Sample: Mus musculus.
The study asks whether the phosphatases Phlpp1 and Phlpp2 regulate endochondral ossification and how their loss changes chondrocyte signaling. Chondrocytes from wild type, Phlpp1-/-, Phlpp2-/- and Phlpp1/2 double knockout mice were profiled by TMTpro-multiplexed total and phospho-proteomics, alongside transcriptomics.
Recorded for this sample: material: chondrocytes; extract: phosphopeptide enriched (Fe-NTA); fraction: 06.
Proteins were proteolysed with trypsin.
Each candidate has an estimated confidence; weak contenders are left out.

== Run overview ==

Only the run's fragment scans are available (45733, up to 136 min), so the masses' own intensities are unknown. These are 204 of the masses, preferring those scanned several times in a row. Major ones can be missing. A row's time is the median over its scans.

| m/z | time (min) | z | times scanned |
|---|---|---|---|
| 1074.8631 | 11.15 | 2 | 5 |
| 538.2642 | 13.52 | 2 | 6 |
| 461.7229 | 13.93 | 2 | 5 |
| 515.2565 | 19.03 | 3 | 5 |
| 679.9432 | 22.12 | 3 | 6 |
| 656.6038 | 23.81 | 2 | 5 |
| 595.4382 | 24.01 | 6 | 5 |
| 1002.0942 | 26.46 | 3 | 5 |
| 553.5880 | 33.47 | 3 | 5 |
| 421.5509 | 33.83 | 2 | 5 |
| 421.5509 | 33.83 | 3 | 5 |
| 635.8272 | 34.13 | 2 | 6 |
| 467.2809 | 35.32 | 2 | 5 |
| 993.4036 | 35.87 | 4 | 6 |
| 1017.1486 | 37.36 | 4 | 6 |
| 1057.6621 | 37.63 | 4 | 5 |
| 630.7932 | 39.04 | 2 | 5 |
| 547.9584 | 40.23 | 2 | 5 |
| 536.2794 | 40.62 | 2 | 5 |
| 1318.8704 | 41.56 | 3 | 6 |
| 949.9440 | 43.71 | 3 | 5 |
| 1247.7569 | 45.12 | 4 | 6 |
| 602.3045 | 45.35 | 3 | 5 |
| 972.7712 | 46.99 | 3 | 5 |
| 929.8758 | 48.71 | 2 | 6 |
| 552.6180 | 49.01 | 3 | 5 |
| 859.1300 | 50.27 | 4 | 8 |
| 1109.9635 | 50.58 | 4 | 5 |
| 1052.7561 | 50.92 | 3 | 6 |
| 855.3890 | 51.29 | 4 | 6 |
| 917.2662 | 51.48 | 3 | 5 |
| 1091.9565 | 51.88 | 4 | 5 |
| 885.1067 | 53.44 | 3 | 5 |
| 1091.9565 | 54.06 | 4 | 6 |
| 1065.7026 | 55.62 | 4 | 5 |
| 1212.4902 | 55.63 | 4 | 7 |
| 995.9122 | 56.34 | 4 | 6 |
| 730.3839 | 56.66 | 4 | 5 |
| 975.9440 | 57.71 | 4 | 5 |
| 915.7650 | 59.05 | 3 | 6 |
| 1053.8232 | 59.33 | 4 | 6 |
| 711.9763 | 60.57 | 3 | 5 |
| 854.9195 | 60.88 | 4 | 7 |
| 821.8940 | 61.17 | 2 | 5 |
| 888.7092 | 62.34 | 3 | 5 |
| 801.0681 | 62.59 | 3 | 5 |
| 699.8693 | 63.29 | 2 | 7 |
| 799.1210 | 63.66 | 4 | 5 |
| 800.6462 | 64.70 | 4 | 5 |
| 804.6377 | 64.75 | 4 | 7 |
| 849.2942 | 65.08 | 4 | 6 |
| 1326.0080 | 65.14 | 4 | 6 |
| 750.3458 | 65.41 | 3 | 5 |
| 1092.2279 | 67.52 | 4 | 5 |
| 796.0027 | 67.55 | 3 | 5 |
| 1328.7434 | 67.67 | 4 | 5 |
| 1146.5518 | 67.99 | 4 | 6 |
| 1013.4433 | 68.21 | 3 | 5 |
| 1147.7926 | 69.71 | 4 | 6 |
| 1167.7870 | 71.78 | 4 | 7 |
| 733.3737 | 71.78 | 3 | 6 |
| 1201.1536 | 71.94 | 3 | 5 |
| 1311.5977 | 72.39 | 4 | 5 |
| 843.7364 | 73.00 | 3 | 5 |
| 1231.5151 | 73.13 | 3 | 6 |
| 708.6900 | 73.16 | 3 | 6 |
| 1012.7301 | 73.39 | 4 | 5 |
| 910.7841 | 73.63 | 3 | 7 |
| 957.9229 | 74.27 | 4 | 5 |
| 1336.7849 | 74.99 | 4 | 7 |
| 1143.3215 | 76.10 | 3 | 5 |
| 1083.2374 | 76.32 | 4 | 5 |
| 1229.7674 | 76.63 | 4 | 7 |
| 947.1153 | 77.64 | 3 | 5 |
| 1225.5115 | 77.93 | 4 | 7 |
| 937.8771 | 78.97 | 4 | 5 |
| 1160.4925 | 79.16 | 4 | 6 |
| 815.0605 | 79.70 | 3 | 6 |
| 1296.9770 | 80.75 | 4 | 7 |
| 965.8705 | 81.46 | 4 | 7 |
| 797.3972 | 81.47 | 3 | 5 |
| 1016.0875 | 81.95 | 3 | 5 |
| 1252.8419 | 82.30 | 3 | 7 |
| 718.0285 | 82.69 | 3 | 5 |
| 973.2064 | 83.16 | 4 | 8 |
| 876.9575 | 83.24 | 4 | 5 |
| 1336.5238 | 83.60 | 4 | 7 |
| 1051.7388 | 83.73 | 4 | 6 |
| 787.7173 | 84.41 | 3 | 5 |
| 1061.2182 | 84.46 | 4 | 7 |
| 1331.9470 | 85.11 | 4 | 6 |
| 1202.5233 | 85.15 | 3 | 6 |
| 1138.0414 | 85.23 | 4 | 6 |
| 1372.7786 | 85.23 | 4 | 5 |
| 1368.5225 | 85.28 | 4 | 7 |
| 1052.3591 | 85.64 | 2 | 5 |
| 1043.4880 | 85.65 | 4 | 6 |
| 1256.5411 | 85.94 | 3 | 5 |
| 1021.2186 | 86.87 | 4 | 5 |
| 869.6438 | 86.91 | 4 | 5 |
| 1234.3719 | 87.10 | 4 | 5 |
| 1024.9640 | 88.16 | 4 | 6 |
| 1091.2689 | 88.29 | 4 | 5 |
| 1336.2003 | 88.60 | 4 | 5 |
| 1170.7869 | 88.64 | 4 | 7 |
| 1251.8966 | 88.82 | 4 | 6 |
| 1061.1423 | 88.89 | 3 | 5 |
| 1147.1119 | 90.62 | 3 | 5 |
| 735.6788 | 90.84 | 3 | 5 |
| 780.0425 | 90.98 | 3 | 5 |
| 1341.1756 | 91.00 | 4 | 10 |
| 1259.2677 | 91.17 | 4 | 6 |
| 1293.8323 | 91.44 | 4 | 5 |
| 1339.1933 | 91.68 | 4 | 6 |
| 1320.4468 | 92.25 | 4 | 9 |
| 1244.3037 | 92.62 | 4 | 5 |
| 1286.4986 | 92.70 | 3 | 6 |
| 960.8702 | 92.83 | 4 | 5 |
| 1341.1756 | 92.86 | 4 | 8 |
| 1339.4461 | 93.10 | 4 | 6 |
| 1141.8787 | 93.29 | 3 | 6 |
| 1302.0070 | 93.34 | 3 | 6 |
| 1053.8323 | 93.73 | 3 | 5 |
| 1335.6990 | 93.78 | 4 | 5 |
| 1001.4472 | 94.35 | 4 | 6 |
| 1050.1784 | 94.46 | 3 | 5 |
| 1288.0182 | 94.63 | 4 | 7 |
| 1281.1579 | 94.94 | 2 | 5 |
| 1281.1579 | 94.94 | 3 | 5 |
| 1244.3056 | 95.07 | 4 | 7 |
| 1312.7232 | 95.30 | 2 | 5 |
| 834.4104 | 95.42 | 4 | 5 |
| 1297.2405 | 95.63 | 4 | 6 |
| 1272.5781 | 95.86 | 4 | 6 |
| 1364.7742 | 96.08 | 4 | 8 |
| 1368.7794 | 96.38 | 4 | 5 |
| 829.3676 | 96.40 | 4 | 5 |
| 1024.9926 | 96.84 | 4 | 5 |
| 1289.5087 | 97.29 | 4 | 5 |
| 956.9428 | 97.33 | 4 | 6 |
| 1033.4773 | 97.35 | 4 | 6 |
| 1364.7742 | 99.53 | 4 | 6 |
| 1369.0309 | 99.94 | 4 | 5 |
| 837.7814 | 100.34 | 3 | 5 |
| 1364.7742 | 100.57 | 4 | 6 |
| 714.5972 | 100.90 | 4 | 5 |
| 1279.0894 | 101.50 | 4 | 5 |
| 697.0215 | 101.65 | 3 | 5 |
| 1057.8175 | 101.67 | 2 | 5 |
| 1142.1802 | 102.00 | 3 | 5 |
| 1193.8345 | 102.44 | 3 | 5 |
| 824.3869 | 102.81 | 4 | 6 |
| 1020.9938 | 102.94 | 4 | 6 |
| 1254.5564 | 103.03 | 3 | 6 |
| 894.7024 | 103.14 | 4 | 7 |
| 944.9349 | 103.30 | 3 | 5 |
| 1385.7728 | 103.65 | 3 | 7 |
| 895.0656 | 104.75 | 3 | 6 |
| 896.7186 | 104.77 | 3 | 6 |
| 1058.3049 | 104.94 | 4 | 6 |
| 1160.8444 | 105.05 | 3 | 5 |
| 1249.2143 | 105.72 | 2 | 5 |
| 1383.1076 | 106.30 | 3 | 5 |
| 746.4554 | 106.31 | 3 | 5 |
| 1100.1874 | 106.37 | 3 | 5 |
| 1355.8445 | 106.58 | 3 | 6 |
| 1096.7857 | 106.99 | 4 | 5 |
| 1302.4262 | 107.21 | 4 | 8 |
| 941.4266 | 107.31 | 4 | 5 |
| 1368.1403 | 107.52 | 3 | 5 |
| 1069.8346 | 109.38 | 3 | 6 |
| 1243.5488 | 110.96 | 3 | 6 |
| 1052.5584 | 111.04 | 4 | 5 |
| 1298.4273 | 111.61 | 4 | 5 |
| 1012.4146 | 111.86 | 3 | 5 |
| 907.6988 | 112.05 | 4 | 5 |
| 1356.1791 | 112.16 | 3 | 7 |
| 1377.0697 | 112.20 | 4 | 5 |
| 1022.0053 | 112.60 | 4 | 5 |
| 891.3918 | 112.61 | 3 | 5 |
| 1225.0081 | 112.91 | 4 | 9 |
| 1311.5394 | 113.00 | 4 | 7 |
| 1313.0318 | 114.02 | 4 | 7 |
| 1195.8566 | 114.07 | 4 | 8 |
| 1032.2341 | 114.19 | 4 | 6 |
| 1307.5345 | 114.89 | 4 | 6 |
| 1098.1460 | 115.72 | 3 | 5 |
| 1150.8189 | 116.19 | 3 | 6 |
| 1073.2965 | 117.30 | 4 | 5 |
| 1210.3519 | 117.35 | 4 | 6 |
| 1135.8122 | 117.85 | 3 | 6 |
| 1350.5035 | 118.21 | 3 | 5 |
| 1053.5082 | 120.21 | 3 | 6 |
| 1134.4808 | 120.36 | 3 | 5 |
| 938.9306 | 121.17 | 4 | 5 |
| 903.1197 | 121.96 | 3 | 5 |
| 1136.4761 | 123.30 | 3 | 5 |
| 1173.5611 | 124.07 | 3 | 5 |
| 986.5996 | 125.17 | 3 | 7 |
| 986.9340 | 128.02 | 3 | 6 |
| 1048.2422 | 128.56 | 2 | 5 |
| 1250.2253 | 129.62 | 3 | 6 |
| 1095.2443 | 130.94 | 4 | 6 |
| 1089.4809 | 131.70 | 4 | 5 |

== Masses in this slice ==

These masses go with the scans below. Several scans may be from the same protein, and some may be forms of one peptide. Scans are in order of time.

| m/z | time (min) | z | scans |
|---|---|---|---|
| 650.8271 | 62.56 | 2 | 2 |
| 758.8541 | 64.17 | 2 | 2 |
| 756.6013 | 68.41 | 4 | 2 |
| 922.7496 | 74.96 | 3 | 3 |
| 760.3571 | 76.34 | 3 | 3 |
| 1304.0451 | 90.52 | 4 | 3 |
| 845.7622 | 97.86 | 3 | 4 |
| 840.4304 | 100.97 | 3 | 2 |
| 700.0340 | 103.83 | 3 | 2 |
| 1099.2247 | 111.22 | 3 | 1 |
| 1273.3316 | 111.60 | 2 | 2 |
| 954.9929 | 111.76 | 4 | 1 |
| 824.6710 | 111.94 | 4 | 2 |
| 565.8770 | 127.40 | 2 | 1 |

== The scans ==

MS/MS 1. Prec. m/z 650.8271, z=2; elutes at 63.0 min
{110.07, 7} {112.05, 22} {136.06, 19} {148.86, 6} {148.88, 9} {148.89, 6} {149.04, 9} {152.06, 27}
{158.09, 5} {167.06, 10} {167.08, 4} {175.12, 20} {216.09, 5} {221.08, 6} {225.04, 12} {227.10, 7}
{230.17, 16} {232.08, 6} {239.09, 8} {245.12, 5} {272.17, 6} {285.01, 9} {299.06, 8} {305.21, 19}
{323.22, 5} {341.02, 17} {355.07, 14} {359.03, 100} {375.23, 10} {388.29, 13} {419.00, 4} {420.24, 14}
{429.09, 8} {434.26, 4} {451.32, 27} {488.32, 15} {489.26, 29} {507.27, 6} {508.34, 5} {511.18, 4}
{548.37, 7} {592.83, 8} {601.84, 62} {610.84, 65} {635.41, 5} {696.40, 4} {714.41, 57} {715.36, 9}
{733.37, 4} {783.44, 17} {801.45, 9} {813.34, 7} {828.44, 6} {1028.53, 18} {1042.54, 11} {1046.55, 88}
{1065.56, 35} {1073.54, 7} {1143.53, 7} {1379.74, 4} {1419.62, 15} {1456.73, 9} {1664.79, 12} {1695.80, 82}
Peak annotations: 175.12 (y1), 375.23 (y3), 488.32 (y4), 714.41 (y6), 420.24 (b1), 813.34 (b4), 158.09 (y1-NH3), 245.12 (y2-NH3), 696.40 (y6-H2O), 783.44 (y7-H3PO4), 489.26 (b2-H3PO4), 715.36 (b4-H3PO4), 828.44 (b5-H3PO4), 601.84 (parent-H3PO4^2+), 305.21 (tag ion)
Likeliest peptide: (tmtpro)-DS(ph)PEILSR 99%
From: Alsin (Als2, Q920R0)

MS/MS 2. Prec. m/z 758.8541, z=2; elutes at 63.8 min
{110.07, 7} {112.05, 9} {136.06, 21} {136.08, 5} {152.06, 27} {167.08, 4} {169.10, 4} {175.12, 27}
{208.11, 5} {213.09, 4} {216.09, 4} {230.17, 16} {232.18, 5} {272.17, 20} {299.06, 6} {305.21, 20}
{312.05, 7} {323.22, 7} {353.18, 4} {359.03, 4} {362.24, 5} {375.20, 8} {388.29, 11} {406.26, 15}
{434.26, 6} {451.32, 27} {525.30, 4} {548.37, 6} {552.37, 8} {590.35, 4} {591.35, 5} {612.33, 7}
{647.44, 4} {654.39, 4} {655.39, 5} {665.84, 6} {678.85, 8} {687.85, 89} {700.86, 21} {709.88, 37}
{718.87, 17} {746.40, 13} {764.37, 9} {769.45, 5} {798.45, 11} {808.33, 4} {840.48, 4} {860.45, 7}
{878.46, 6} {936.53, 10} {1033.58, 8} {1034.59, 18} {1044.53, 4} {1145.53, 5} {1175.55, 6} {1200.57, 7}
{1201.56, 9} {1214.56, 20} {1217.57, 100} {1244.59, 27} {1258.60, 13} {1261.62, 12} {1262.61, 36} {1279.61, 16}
Peak annotations: 175.12 (y1), 375.20 (y3), 362.24 (b1), 525.30 (b2), 612.33 (b3), 860.45 (b5), 1044.53 (b7-H3PO4), 136.08 (immonium Y), 305.21 (tag ion)
Likeliest peptide: (tmtpro)-GYSFTTT(ph)AER 50% / (tmtpro)-GYSFTT(ph)TAER 35%
From: Actin, cytoplasmic 2 (Actg1, P63260) (or a close relative)

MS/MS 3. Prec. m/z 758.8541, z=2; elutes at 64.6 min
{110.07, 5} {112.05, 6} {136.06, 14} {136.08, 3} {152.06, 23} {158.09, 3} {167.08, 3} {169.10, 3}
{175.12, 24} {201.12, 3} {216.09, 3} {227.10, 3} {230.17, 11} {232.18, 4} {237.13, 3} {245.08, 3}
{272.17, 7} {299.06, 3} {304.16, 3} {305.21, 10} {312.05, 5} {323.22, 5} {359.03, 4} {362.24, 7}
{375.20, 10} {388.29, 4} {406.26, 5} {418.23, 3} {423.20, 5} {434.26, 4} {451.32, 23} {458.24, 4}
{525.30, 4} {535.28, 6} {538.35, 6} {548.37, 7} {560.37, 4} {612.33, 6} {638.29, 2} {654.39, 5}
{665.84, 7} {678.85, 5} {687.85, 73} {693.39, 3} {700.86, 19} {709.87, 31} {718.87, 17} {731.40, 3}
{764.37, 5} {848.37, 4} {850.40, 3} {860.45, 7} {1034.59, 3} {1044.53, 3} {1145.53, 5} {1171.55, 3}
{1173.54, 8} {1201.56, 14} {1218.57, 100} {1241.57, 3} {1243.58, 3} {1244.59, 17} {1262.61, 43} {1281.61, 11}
Peak annotations: 175.12 (y1), 304.16 (y2), 375.20 (y3), 362.24 (b1), 525.30 (b2), 612.33 (b3), 860.45 (b5), 158.09 (y1-NH3), 458.24 (y4-H3PO4), 1044.53 (b7-H3PO4), 709.87 (parent-H3PO4^2+), 136.08 (immonium Y), 305.21 (tag ion)
Likeliest peptide: (tmtpro)-GYSFTTT(ph)AER 90% / (tmtpro)-GYSFTT(ph)TAER 5%
From: Actin, cytoplasmic 2 (Actg1, P63260) (or a close relative)

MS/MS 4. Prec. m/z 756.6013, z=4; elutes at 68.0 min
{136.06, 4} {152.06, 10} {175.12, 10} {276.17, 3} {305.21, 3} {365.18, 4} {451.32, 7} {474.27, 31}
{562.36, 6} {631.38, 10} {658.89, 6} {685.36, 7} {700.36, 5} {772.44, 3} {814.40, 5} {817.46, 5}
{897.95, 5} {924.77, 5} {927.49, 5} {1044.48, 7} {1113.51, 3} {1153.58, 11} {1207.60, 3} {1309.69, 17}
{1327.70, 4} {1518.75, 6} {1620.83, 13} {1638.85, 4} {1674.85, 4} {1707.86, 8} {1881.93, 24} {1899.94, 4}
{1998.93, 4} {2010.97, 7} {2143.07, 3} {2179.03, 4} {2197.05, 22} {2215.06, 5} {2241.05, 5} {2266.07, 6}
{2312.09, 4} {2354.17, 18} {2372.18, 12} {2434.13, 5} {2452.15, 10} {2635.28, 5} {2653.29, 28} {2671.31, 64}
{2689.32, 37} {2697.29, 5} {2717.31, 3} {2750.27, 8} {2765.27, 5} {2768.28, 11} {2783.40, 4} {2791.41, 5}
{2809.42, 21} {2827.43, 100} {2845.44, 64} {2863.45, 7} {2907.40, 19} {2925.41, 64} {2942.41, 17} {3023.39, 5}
Peak annotations: 175.12 (y1), 276.17 (y2), 474.27 (y4), 562.36 (b2), 365.18 (b3^2+), 1044.48 (b5), 1998.93 (b14), 2241.05 (b16), 2312.09 (b17), 685.36 (y7-H3PO4), 814.40 (y8-H3PO4), 927.49 (y9-H3PO4), 1153.58 (y11-H3PO4), 1309.69 (y12-H3PO4), 1620.83 (y15-H3PO4), 1707.86 (y16-H3PO4), 897.95 (y17-H3PO4^2+), 1881.93 (y18-H3PO4), 2010.97 (y19-H3PO4), 2197.05 (y20-H3PO4), 631.38 (b3-H3PO4), 817.46 (b4-H3PO4), 1113.51 (b6-H2O), 1207.60 (b8-H3PO4), 1518.75 (b11-H3PO4), 1674.85 (b12-H3PO4), 2143.07 (b16-H3PO4), 2452.15 (b19-H3PO4), 3023.39 (parent), 305.21 (tag ion)
Likeliest peptide: (tmtpro)-TRS(ph)WESSSPVDRPELEAAS(ph)PTTR 90% / (tmtpro)-T(ph)RSWESSSPVDRPELEAAS(ph)PTTR 5%
From: Zinc finger C3HC-type protein 1 (Zc3hc1, Q80YV2)

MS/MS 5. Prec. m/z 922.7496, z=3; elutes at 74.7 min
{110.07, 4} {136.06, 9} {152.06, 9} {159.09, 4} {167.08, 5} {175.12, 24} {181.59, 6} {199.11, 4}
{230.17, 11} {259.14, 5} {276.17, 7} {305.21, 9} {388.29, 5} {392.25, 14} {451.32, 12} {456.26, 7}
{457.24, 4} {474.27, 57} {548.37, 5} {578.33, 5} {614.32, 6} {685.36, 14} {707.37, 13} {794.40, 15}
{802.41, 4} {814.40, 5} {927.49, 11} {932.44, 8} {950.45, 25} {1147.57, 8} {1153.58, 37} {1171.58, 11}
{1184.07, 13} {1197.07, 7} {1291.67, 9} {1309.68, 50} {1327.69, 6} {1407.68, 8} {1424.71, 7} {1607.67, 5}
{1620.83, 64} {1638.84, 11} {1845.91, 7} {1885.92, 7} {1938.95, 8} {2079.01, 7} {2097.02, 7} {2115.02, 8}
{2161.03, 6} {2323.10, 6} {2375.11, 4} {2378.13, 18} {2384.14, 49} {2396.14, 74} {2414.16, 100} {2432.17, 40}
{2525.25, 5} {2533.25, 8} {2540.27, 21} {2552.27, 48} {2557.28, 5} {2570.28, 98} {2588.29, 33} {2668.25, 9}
Against scan 4, this peptide measures about 257.15 Da lighter. Recurring here: scan 4's y1, y2 and y4.
Peak annotations: 175.12 (y1), 276.17 (y2), 474.27 (y4), 392.25 (b1), 578.33 (b2), 707.37 (b3), 794.40 (b4), 259.14 (y2-NH3), 456.26 (y4-H2O), 457.24 (y4-NH3), 614.32 (y6-H3PO4), 685.36 (y7-H3PO4), 814.40 (y8-H3PO4), 927.49 (y9-H3PO4), 1153.58 (y11-H3PO4), 1309.68 (y12-H3PO4), 1424.71 (y13-H3PO4), 1620.83 (y15-H3PO4), 950.45 (b6-H3PO4), 1885.92 (b14-H3PO4), 159.09 (immonium W), 305.21 (tag ion)
Likeliest peptide: (tmtpro)-SWESSS(ph)PVDRPELEAAS(ph)PTTR 75% / (tmtpro)-SWESS(ph)SPVDRPELEAAS(ph)PTTR 20%
From: Zinc finger C3HC-type protein 1 (Zc3hc1, Q80YV2)

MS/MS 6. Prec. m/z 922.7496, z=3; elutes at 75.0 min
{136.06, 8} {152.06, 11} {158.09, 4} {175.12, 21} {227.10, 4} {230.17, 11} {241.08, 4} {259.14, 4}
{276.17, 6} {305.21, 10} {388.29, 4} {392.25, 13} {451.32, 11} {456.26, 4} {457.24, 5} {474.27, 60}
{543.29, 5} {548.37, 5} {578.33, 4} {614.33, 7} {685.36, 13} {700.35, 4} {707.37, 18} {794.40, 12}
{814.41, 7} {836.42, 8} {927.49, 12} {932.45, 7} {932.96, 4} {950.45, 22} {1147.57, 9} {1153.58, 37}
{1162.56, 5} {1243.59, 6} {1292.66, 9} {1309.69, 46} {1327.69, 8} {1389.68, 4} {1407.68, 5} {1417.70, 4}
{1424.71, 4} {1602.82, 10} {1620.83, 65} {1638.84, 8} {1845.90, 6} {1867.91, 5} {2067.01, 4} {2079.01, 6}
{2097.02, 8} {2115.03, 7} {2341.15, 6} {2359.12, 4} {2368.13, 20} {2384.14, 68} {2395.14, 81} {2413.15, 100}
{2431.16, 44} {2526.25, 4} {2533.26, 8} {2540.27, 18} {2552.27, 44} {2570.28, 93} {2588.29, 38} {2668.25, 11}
Relative to scan 4, the neutral mass is about 257.15 Da lighter. Shared peaks include scan 4's y1, y2 and y4.
Peak annotations: 175.12 (y1), 276.17 (y2), 474.27 (y4), 392.25 (b1), 578.33 (b2), 707.37 (b3), 794.40 (b4), 158.09 (y1-NH3), 259.14 (y2-NH3), 456.26 (y4-H2O), 457.24 (y4-NH3), 543.29 (y5-H3PO4), 614.33 (y6-H3PO4), 685.36 (y7-H3PO4), 814.41 (y8-H3PO4), 927.49 (y9-H3PO4), 1153.58 (y11-H3PO4), 1309.69 (y12-H3PO4), 1424.71 (y13-H3PO4), 1620.83 (y15-H3PO4), 950.45 (b6-H3PO4), 1417.70 (b10-H3PO4), 305.21 (tag ion)
Likeliest peptide: (tmtpro)-SWESSS(ph)PVDRPELEAAS(ph)PTTR 75% / (tmtpro)-SWESS(ph)SPVDRPELEAAS(ph)PTTR 20%
From: Zinc finger C3HC-type protein 1 (Zc3hc1, Q80YV2)

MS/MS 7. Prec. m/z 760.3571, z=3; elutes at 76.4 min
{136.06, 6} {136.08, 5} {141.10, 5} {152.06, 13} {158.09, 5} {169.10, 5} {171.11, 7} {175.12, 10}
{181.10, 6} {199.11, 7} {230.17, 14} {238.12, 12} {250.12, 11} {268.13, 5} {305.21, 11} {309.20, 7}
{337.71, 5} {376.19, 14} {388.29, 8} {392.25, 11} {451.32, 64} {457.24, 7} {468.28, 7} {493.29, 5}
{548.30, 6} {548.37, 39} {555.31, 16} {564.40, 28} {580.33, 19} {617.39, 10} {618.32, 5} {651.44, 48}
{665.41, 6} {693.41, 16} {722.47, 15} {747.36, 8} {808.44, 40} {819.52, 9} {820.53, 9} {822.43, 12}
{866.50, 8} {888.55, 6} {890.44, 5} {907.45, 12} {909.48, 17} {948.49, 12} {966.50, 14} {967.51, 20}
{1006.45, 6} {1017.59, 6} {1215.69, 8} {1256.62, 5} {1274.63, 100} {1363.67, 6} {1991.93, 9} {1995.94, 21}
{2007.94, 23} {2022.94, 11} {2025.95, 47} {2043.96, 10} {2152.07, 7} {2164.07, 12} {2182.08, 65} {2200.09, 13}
Peak annotations: 175.12 (y1), 376.19 (y4), 618.32 (y6), 747.36 (y7), 392.25 (b1), 158.09 (y1-NH3), 548.30 (b3-H3PO4), 907.45 (b6-H3PO4), 305.21 (tag ion)
Likeliest peptide: (tmtpro)-SSS(ph)LMDIREEELEGGSR 50% / (tmtpro)-SS(ph)SLMDIREEELEGGSR 50%
From: Alsin (Als2, Q920R0)

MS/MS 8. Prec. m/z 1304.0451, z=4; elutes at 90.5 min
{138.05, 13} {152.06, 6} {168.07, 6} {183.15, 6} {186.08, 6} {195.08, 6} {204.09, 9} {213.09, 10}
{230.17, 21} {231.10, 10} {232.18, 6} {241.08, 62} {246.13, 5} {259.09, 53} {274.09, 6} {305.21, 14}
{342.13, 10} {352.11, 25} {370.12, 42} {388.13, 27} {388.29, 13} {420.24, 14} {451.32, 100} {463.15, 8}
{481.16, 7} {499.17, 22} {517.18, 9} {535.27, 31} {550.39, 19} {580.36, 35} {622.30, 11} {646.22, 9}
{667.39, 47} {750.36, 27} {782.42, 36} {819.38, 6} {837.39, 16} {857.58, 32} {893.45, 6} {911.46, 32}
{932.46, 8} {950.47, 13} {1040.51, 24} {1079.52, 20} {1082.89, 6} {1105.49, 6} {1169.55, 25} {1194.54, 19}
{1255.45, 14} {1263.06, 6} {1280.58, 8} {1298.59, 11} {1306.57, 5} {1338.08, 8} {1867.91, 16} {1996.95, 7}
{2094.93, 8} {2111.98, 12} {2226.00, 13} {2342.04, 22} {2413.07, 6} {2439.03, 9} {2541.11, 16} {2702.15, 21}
Peak annotations: 451.32 (y1), 580.36 (y2), 667.39 (y3), 782.42 (y4), 911.46 (y5), 1040.51 (y6), 1169.55 (y7), 1298.59 (y8), 420.24 (b1), 535.27 (b2), 622.30 (b3), 750.36 (b4), 837.39 (b5), 950.47 (b6), 1079.52 (b7), 1194.54 (b8), 2094.93 (b13), 1105.49 (b14^2+), 893.45 (y5-H2O), 1280.58 (y8-H2O), 819.38 (b5-H2O), 932.46 (b6-H2O), 1867.91 (b12-H3PO4), 1996.95 (b13-H3PO4), 2111.98 (b14-H3PO4), 2342.04 (b16-H3PO4), 2413.07 (b17-H3PO4), 2702.15 (b19-H3PO4), 231.10 (int EE-CO), 241.08 (int EE-H2O), 259.09 (int EE), 370.12 (int EEE-H2O), 388.13 (int EEE), 517.18 (int EEEE), 305.21 (tag ion)
Likeliest peptide: (tmtpro)-DDSQSLEDDS(ph)GK(tmtpro)EDDDAEC(cam)LVEEEEEEEEEEEDSEK(tmtpro) 99%
From: AT-rich interactive domain-containing protein 1B (Arid1b, E9Q4N7)

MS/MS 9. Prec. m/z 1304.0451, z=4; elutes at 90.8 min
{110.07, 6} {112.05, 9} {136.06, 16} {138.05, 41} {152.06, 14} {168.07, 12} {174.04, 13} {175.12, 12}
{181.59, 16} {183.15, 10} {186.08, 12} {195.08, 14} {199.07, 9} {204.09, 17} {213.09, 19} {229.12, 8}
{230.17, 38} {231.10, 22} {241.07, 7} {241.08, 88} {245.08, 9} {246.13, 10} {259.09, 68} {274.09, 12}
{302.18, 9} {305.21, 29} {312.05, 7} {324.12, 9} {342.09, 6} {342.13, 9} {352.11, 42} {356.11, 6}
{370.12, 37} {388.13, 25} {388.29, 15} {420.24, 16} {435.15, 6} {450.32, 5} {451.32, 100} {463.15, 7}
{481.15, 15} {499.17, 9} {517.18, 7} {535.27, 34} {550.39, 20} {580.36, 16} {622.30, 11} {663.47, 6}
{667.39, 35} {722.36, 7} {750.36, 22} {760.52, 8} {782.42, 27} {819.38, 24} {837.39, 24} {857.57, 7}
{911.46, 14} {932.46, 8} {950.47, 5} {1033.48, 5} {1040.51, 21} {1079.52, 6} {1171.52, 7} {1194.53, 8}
Same precursor as scan 8 and at about the same time. Recurring here: that scan's b7, b8, y1, y2, y3, y4, y5 and y6.
Peak annotations: 451.32 (y1), 580.36 (y2), 667.39 (y3), 782.42 (y4), 911.46 (y5), 1040.51 (y6), 420.24 (b1), 535.27 (b2), 622.30 (b3), 750.36 (b4), 837.39 (b5), 950.47 (b6), 1079.52 (b7), 1194.53 (b8), 819.38 (b5-H2O), 932.46 (b6-H2O), 1171.52 (b16-H3PO4^2+), 722.36 (a4), 370.12 (int EEE-H2O), 388.13 (int EEE), 517.18 (int EEEE), 305.21 (tag ion)
Likeliest peptide: (tmtpro)-DDSQSLEDDS(ph)GK(tmtpro)EDDDAEC(cam)LVEEEEEEEEEEEDSEK(tmtpro) 90%
From: AT-rich interactive domain-containing protein 1B (Arid1b, E9Q4N7)

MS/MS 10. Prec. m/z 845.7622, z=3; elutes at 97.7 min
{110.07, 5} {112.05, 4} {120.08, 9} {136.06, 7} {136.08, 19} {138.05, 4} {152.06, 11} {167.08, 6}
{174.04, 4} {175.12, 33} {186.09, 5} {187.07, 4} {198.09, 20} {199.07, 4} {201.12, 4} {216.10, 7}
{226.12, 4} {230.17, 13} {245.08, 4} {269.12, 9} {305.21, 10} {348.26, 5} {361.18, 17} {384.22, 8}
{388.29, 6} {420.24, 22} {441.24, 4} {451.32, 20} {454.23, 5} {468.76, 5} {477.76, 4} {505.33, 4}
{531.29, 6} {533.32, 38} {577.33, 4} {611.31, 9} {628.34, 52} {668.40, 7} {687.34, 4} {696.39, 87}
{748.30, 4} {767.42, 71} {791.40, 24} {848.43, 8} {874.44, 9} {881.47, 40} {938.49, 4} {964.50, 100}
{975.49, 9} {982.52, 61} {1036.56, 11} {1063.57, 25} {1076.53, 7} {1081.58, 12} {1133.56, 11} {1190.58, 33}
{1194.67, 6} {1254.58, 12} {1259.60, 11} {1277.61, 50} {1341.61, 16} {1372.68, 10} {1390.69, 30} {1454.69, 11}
Peak annotations: 175.12 (y1), 361.18 (y3), 531.29 (y5), 628.34 (y6), 791.40 (y7), 1254.58 (y12), 1341.61 (y13), 1454.69 (y14), 420.24 (b1), 533.32 (b2), 696.39 (b3), 767.42 (b4), 881.47 (b5), 982.52 (b6), 1081.58 (b7), 1194.67 (b8), 611.31 (y6-NH3), 874.44 (y8-CH4SO), 975.49 (y9-CH4SO), 1076.53 (y10-CH4SO), 1133.56 (y11-CH4SO), 1190.58 (y12-CH4SO), 1277.61 (y13-CH4SO), 1390.69 (y14-CH4SO), 964.50 (b6-H2O), 1063.57 (b7-H2O), 505.33 (a2), 668.40 (a3), 186.09 (int AN), 187.07 (int AD), 198.09 (int NT-H2O), 201.12 (int TV), 216.10 (int NT), 454.23 (int PGIAD), 136.08 (immonium Y), 305.21 (tag ion)
Likeliest peptide: (tmtpro)-DLYANTVLSGGTTM(ox)YPGIADR 50% / (tmtpro)-DLYANTVLSGGTTM(ox)YPGLADR 50%
From: Actin, cytoplasmic 2 (Actg1, P63260) (or a close relative)

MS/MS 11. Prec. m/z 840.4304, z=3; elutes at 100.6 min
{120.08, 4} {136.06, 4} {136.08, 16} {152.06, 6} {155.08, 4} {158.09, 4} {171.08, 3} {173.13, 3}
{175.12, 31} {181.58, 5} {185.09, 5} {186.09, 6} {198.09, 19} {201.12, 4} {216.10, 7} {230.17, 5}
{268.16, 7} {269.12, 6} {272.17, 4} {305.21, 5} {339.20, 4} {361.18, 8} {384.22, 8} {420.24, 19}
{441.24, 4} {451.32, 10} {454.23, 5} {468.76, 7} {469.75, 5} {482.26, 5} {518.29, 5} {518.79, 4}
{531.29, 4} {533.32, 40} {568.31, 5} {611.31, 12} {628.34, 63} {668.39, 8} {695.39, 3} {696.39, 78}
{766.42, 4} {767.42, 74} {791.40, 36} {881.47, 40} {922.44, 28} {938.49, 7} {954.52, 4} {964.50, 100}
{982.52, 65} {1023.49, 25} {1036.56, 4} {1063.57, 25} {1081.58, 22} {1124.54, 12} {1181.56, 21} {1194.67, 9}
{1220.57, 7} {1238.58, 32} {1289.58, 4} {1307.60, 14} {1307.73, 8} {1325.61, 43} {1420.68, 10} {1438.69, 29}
Peak annotations: 175.12 (y1), 361.18 (y3), 531.29 (y5), 628.34 (y6), 791.40 (y7), 922.44 (y8), 1023.49 (y9), 1124.54 (y10), 1181.56 (y11), 1238.58 (y12), 1325.61 (y13), 1438.69 (y14), 420.24 (b1), 533.32 (b2), 696.39 (b3), 767.42 (b4), 881.47 (b5), 982.52 (b6), 1081.58 (b7), 1194.67 (b8), 158.09 (y1-NH3), 611.31 (y6-NH3), 1220.57 (y12-H2O), 1307.60 (y13-H2O), 1420.68 (y14-H2O), 964.50 (b6-H2O), 1063.57 (b7-H2O), 668.39 (a3), 954.52 (a6), 155.08 (int PG), 173.13 (int TV-CO), 186.09 (int AN), 198.09 (int NT-H2O), 201.12 (int TV), 216.10 (int NT), 268.16 (int PGI), 339.20 (int PGIA), 454.23 (int PGIAD), 136.08 (immonium Y), 305.21 (tag ion)
Likeliest peptide: (tmtpro)-DLYANTVLSGGTTMYPGIADR 50% / (tmtpro)-DLYANTVLSGGTTMYPGLADR 50%
From: Actin, cytoplasmic 2 (Actg1, P63260) (or a close relative)

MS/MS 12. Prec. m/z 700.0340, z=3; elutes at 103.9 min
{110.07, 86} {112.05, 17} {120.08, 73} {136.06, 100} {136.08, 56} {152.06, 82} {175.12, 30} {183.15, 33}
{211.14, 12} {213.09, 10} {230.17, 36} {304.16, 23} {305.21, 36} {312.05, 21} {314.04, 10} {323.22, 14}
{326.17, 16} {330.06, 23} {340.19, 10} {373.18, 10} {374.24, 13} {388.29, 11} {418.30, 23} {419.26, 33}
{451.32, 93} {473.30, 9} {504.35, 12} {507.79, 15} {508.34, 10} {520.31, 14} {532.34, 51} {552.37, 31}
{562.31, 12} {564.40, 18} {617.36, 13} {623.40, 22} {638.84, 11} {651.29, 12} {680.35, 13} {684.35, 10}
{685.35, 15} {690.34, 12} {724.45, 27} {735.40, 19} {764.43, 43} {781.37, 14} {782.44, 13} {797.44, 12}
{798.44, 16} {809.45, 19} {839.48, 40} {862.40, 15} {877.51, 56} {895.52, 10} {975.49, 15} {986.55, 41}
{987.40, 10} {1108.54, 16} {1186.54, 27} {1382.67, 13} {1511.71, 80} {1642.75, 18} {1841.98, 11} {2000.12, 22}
Peak annotations: 451.32 (y1), 552.37 (y2), 623.40 (y3), 724.45 (y4), 839.48 (y5), 986.55 (y6), 562.31 (y7^2+), 862.40 (b5), 975.49 (b6), 473.30 (b2-H3PO4), 617.36 (b4-H3PO4), 877.51 (b6-H3PO4), 507.79 (b7-H3PO4^2+), 638.84 (b9-H3PO4^2+), 110.07 (immonium H), 120.08 (immonium F), 305.21 (tag ion)
Likeliest peptide: (tmtpro)-S(ph)VSGFLHFDTATK(tmtpro) 80% / (tmtpro)-SVS(ph)GFLHFDTATK(tmtpro) 15%
From: MKIAA0225 protein (Nup205, Q6ZQG1)

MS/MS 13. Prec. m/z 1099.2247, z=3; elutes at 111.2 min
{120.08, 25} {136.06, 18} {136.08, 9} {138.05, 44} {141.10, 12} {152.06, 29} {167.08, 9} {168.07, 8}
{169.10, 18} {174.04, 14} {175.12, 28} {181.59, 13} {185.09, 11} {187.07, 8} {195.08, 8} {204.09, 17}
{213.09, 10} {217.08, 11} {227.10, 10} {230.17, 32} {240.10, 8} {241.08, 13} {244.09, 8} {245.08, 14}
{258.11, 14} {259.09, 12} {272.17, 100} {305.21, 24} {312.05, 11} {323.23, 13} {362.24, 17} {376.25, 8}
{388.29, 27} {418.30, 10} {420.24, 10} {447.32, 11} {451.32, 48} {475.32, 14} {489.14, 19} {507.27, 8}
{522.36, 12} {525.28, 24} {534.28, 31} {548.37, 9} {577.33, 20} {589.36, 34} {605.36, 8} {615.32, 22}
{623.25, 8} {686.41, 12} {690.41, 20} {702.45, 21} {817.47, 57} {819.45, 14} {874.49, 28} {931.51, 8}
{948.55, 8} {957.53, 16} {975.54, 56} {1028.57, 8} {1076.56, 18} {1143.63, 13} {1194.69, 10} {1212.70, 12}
Peak annotations: 175.12 (y1), 272.17 (y2), 623.25 (y5), 362.24 (b1), 475.32 (b2), 589.36 (b3), 702.45 (b4), 817.47 (b5), 874.49 (b6), 975.54 (b7), 1143.63 (b9), 525.28 (y5-H3PO4), 1212.70 (y9-H3PO4), 957.53 (b7-H2O), 447.32 (a2), 120.08 (immonium F), 305.21 (tag ion)
Likeliest peptide: (tmtpro)-GLNLDGTPALSTLGGFS(ph)PASK(tmtpro)PSS(ph)PR 60% / (tmtpro)-GLNLDGTPALS(ph)TLGGFSPASK(tmtpro)PSS(ph)PR 10% / (tmtpro)-GLNLDGTPALST(ph)LGGFSPASK(tmtpro)PSS(ph)PR 5% / (tmtpro)-GLNLDGTPALSTLGGFS(ph)PASK(tmtpro)PS(ph)SPR 5%
From: Cyclin-L1 (Ccnl1, Q52KE7)

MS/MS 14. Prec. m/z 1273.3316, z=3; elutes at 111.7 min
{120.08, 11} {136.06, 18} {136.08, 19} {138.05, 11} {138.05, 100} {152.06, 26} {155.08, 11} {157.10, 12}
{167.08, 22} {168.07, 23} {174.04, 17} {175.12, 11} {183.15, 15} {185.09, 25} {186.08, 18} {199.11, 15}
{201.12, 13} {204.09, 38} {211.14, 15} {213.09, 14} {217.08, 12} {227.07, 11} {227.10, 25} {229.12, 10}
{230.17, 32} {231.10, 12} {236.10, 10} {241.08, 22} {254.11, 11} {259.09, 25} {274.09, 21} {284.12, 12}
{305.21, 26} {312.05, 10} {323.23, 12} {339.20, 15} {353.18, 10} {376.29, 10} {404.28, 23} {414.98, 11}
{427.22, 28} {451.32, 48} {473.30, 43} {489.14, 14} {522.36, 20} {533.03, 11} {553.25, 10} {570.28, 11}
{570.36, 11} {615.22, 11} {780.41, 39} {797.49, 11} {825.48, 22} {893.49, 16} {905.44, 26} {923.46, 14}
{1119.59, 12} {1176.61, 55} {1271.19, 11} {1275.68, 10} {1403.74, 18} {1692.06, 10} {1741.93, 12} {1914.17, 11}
Peak annotations: 175.12 (y1), 570.28 (y6), 780.41 (y8), 893.49 (y9), 1119.59 (y11), 1176.61 (y12), 1275.68 (y13), 1403.74 (y15), 1741.93 (y18), 404.28 (b1), 923.46 (b6), 553.25 (y6-NH3), 473.30 (b2-H3PO4), 570.36 (b3-H3PO4), 825.48 (b6-H3PO4), 905.44 (b6-H2O), 376.29 (a1), 284.12 (int GPE), 339.20 (int PLQ), 353.18 (int PPAS), 427.22 (int PTLD), 305.21 (tag ion)
Likeliest peptide: (tmtpro)-VS(ph)PPASPTLDVELGAGEAPLQGAVGPELPLGGSHGR with an M+1 precursor 90%
From: E3 ubiquitin-protein ligase SH3RF1 (Sh3rf1, Q69ZI1)

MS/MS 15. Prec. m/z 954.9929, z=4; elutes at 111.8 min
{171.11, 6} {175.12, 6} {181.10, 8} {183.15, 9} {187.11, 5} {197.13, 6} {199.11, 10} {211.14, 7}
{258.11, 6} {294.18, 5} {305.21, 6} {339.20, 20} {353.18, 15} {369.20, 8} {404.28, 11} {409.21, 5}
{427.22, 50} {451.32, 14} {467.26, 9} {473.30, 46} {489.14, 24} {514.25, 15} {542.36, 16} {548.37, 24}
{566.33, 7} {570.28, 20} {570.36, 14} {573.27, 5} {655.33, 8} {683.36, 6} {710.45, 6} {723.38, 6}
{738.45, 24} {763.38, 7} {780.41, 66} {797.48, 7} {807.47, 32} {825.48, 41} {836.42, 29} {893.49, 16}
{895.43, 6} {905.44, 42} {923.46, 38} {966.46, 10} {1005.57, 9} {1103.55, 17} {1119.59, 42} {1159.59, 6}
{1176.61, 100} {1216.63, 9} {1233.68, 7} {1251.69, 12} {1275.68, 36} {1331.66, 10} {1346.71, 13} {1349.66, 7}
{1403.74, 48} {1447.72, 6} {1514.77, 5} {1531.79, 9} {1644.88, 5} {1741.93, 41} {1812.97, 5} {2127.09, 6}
Peak annotations: 175.12 (y1), 369.20 (y3), 570.28 (y6), 683.36 (y7), 780.41 (y8), 893.49 (y9), 1119.59 (y11), 1176.61 (y12), 1275.68 (y13), 1346.71 (y14), 1403.74 (y15), 1531.79 (y16), 1644.88 (y17), 1741.93 (y18), 1812.97 (y19), 2127.09 (y23), 404.28 (b1), 836.42 (b5), 923.46 (b6), 1349.66 (b10), 763.38 (y8-NH3), 1159.59 (y12-NH3), 1514.77 (y16-NH3), 473.30 (b2-H3PO4), 570.36 (b3-H3PO4), 738.45 (b5-H3PO4), 825.48 (b6-H3PO4), 905.44 (b6-H2O), 1103.55 (b8-H2O), 1216.63 (b9-H2O), 1251.69 (b10-H3PO4), 1331.66 (b10-H2O), 171.11 (int LG), 181.10 (int PT-H2O), 183.15 (int PL-CO), 199.11 (int PT), 211.14 (int PL), 258.11 (int AGE), 339.20 (int PLQ), 353.18 (int PPAS), 427.22 (int PTLD), 467.26 (int PLQGA), 566.33 (int PLQGAV), 655.33 (int PTLDVE), 305.21 (tag ion)
Likeliest peptide: (tmtpro)-VS(ph)PPASPTLDVELGAGEAPLQGAVGPELPLGGSHGR 99%
From: E3 ubiquitin-protein ligase SH3RF1 (Sh3rf1, Q69ZI1)

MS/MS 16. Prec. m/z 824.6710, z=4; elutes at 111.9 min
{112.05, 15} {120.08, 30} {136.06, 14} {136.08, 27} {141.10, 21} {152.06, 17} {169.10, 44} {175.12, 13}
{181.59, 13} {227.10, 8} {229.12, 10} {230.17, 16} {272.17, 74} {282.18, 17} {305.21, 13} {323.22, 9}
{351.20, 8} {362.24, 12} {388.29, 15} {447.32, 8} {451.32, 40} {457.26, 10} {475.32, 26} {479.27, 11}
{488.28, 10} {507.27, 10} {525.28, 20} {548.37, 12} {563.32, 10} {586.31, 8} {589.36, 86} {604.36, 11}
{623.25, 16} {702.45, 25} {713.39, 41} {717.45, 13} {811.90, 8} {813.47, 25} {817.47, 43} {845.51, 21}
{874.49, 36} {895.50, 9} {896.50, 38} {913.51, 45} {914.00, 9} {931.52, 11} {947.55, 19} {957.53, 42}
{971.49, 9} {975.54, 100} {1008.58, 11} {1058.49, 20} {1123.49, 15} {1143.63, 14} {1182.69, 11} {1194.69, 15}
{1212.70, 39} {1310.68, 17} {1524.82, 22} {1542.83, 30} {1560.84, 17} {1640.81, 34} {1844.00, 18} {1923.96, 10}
Peak annotations: 175.12 (y1), 272.17 (y2), 623.25 (y5), 1310.68 (y9), 362.24 (b1), 475.32 (b2), 589.36 (b3), 702.45 (b4), 817.47 (b5), 874.49 (b6), 975.54 (b7), 1143.63 (b9), 525.28 (y5-H3PO4), 1212.70 (y9-H3PO4), 1640.81 (y13-H3PO4), 971.49 (y16-H3PO4^2+), 957.53 (b7-H2O), 447.32 (a2), 947.55 (a7), 141.10 (int PA-CO), 169.10 (int PA), 229.12 (int LD), 282.18 (int PAL), 120.08 (immonium F), 305.21 (tag ion)
Likeliest peptide: (tmtpro)-GLNLDGTPALSTLGGFS(ph)PASK(tmtpro)PSS(ph)PR 55% / (tmtpro)-GLNLDGTPALS(ph)TLGGFSPASK(tmtpro)PSS(ph)PR 20% / (tmtpro)-GLNLDGTPALST(ph)LGGFSPASK(tmtpro)PSS(ph)PR 10% / (tmtpro)-GLNLDGTPALSTLGGFS(ph)PASK(tmtpro)PS(ph)SPR 5%
From: Cyclin-L1 (Ccnl1, Q52KE7)

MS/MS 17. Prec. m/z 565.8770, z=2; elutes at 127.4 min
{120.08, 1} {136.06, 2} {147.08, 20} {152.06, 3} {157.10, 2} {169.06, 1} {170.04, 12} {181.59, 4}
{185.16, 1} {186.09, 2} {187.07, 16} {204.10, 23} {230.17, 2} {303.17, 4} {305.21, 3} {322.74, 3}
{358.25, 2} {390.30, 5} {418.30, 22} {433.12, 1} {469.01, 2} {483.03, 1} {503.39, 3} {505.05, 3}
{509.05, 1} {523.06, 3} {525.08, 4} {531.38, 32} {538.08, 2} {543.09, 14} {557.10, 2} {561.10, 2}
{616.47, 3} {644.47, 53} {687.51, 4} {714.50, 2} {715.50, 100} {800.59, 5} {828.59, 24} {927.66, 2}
Peak annotations: 147.08 (y1), 204.10 (y2), 303.17 (y3), 418.30 (b1), 531.38 (b2), 644.47 (b3), 715.50 (b4), 828.59 (b5), 927.66 (b6), 186.09 (y2-H2O), 187.07 (y2-NH3), 390.30 (a1), 503.39 (a2), 616.47 (a3), 687.51 (a4), 800.59 (a5), 157.10 (int VG), 305.21 (tag ion)
Likeliest peptide: (tmtpro)-LLLAIVGQ 99%
From: Annexin A7 (Anxa7, Q07076)

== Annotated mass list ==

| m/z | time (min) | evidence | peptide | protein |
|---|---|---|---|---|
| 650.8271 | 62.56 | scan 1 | (tmtpro)-DS(ph)PEILSR | Als2 |
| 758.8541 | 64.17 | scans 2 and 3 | (tmtpro)-GYSFTTT(ph)AER (site uncertain) | Actg1 (or a close relative) |
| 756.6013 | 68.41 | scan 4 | (tmtpro)-TRS(ph)WESSSPVDRPELEAAS(ph)PTTR (site uncertain) | Zc3hc1 |
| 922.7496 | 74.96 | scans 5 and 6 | (tmtpro)-SWESSS(ph)PVDRPELEAAS(ph)PTTR (site uncertain) | Zc3hc1 |
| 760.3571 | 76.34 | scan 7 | (tmtpro)-SSS(ph)LMDIREEELEGGSR (site uncertain) | Als2 |
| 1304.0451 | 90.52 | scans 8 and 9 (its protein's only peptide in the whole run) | (tmtpro)-DDSQSLEDDS(ph)GK(tmtpro)EDDDAEC(cam)LVEEEEEEEEEEEDSEK(tmtpro) | Arid1b (rests on one peptide) |
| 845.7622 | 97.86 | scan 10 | (tmtpro)-DLYANTVLSGGTTM(ox)YPGIADR (I or L uncertain) | Actg1 (or a close relative) |
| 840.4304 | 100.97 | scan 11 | (tmtpro)-DLYANTVLSGGTTMYPGIADR (I or L uncertain) | Actg1 (or a close relative) |
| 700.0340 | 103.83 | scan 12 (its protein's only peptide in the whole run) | (tmtpro)-S(ph)VSGFLHFDTATK(tmtpro) (site uncertain) | Nup205 (rests on one peptide) |
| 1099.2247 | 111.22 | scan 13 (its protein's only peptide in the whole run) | (tmtpro)-GLNLDGTPALSTLGGFS(ph)PASK(tmtpro)PSS(ph)PR (site uncertain) | Ccnl1 (rests on one peptide) |
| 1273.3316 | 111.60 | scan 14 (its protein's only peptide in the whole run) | (tmtpro)-VS(ph)PPASPTLDVELGAGEAPLQGAVGPELPLGGSHGR with an M+1 precursor | Sh3rf1 (rests on one peptide) |
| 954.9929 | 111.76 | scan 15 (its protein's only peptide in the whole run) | (tmtpro)-VS(ph)PPASPTLDVELGAGEAPLQGAVGPELPLGGSHGR | Sh3rf1 (rests on one peptide) |
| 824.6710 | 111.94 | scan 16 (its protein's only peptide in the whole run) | (tmtpro)-GLNLDGTPALSTLGGFS(ph)PASK(tmtpro)PSS(ph)PR (site uncertain) | Ccnl1 (rests on one peptide) |
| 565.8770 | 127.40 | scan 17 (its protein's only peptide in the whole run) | (tmtpro)-LLLAIVGQ | Anxa7 (rests on one peptide) |

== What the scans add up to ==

- Scans 1 and 7: 2 peptides of Alsin (Als2, Q920R0). These scans cover residues 458-474 and 1328-1335 of its 1651 residues.
- Scans 2, 3, 10 and 11: 2 peptides of Actin, cytoplasmic 2 (Actg1, P63260). These scans cover residues 197-206 and 292-312 of its 375 residues. Each could also come from a close relative.
- Scans 4, 5 and 6: 2 peptides of Zinc finger C3HC-type protein 1 (Zc3hc1, Q80YV2). These scans cover residues 351-373 of its 501 residues.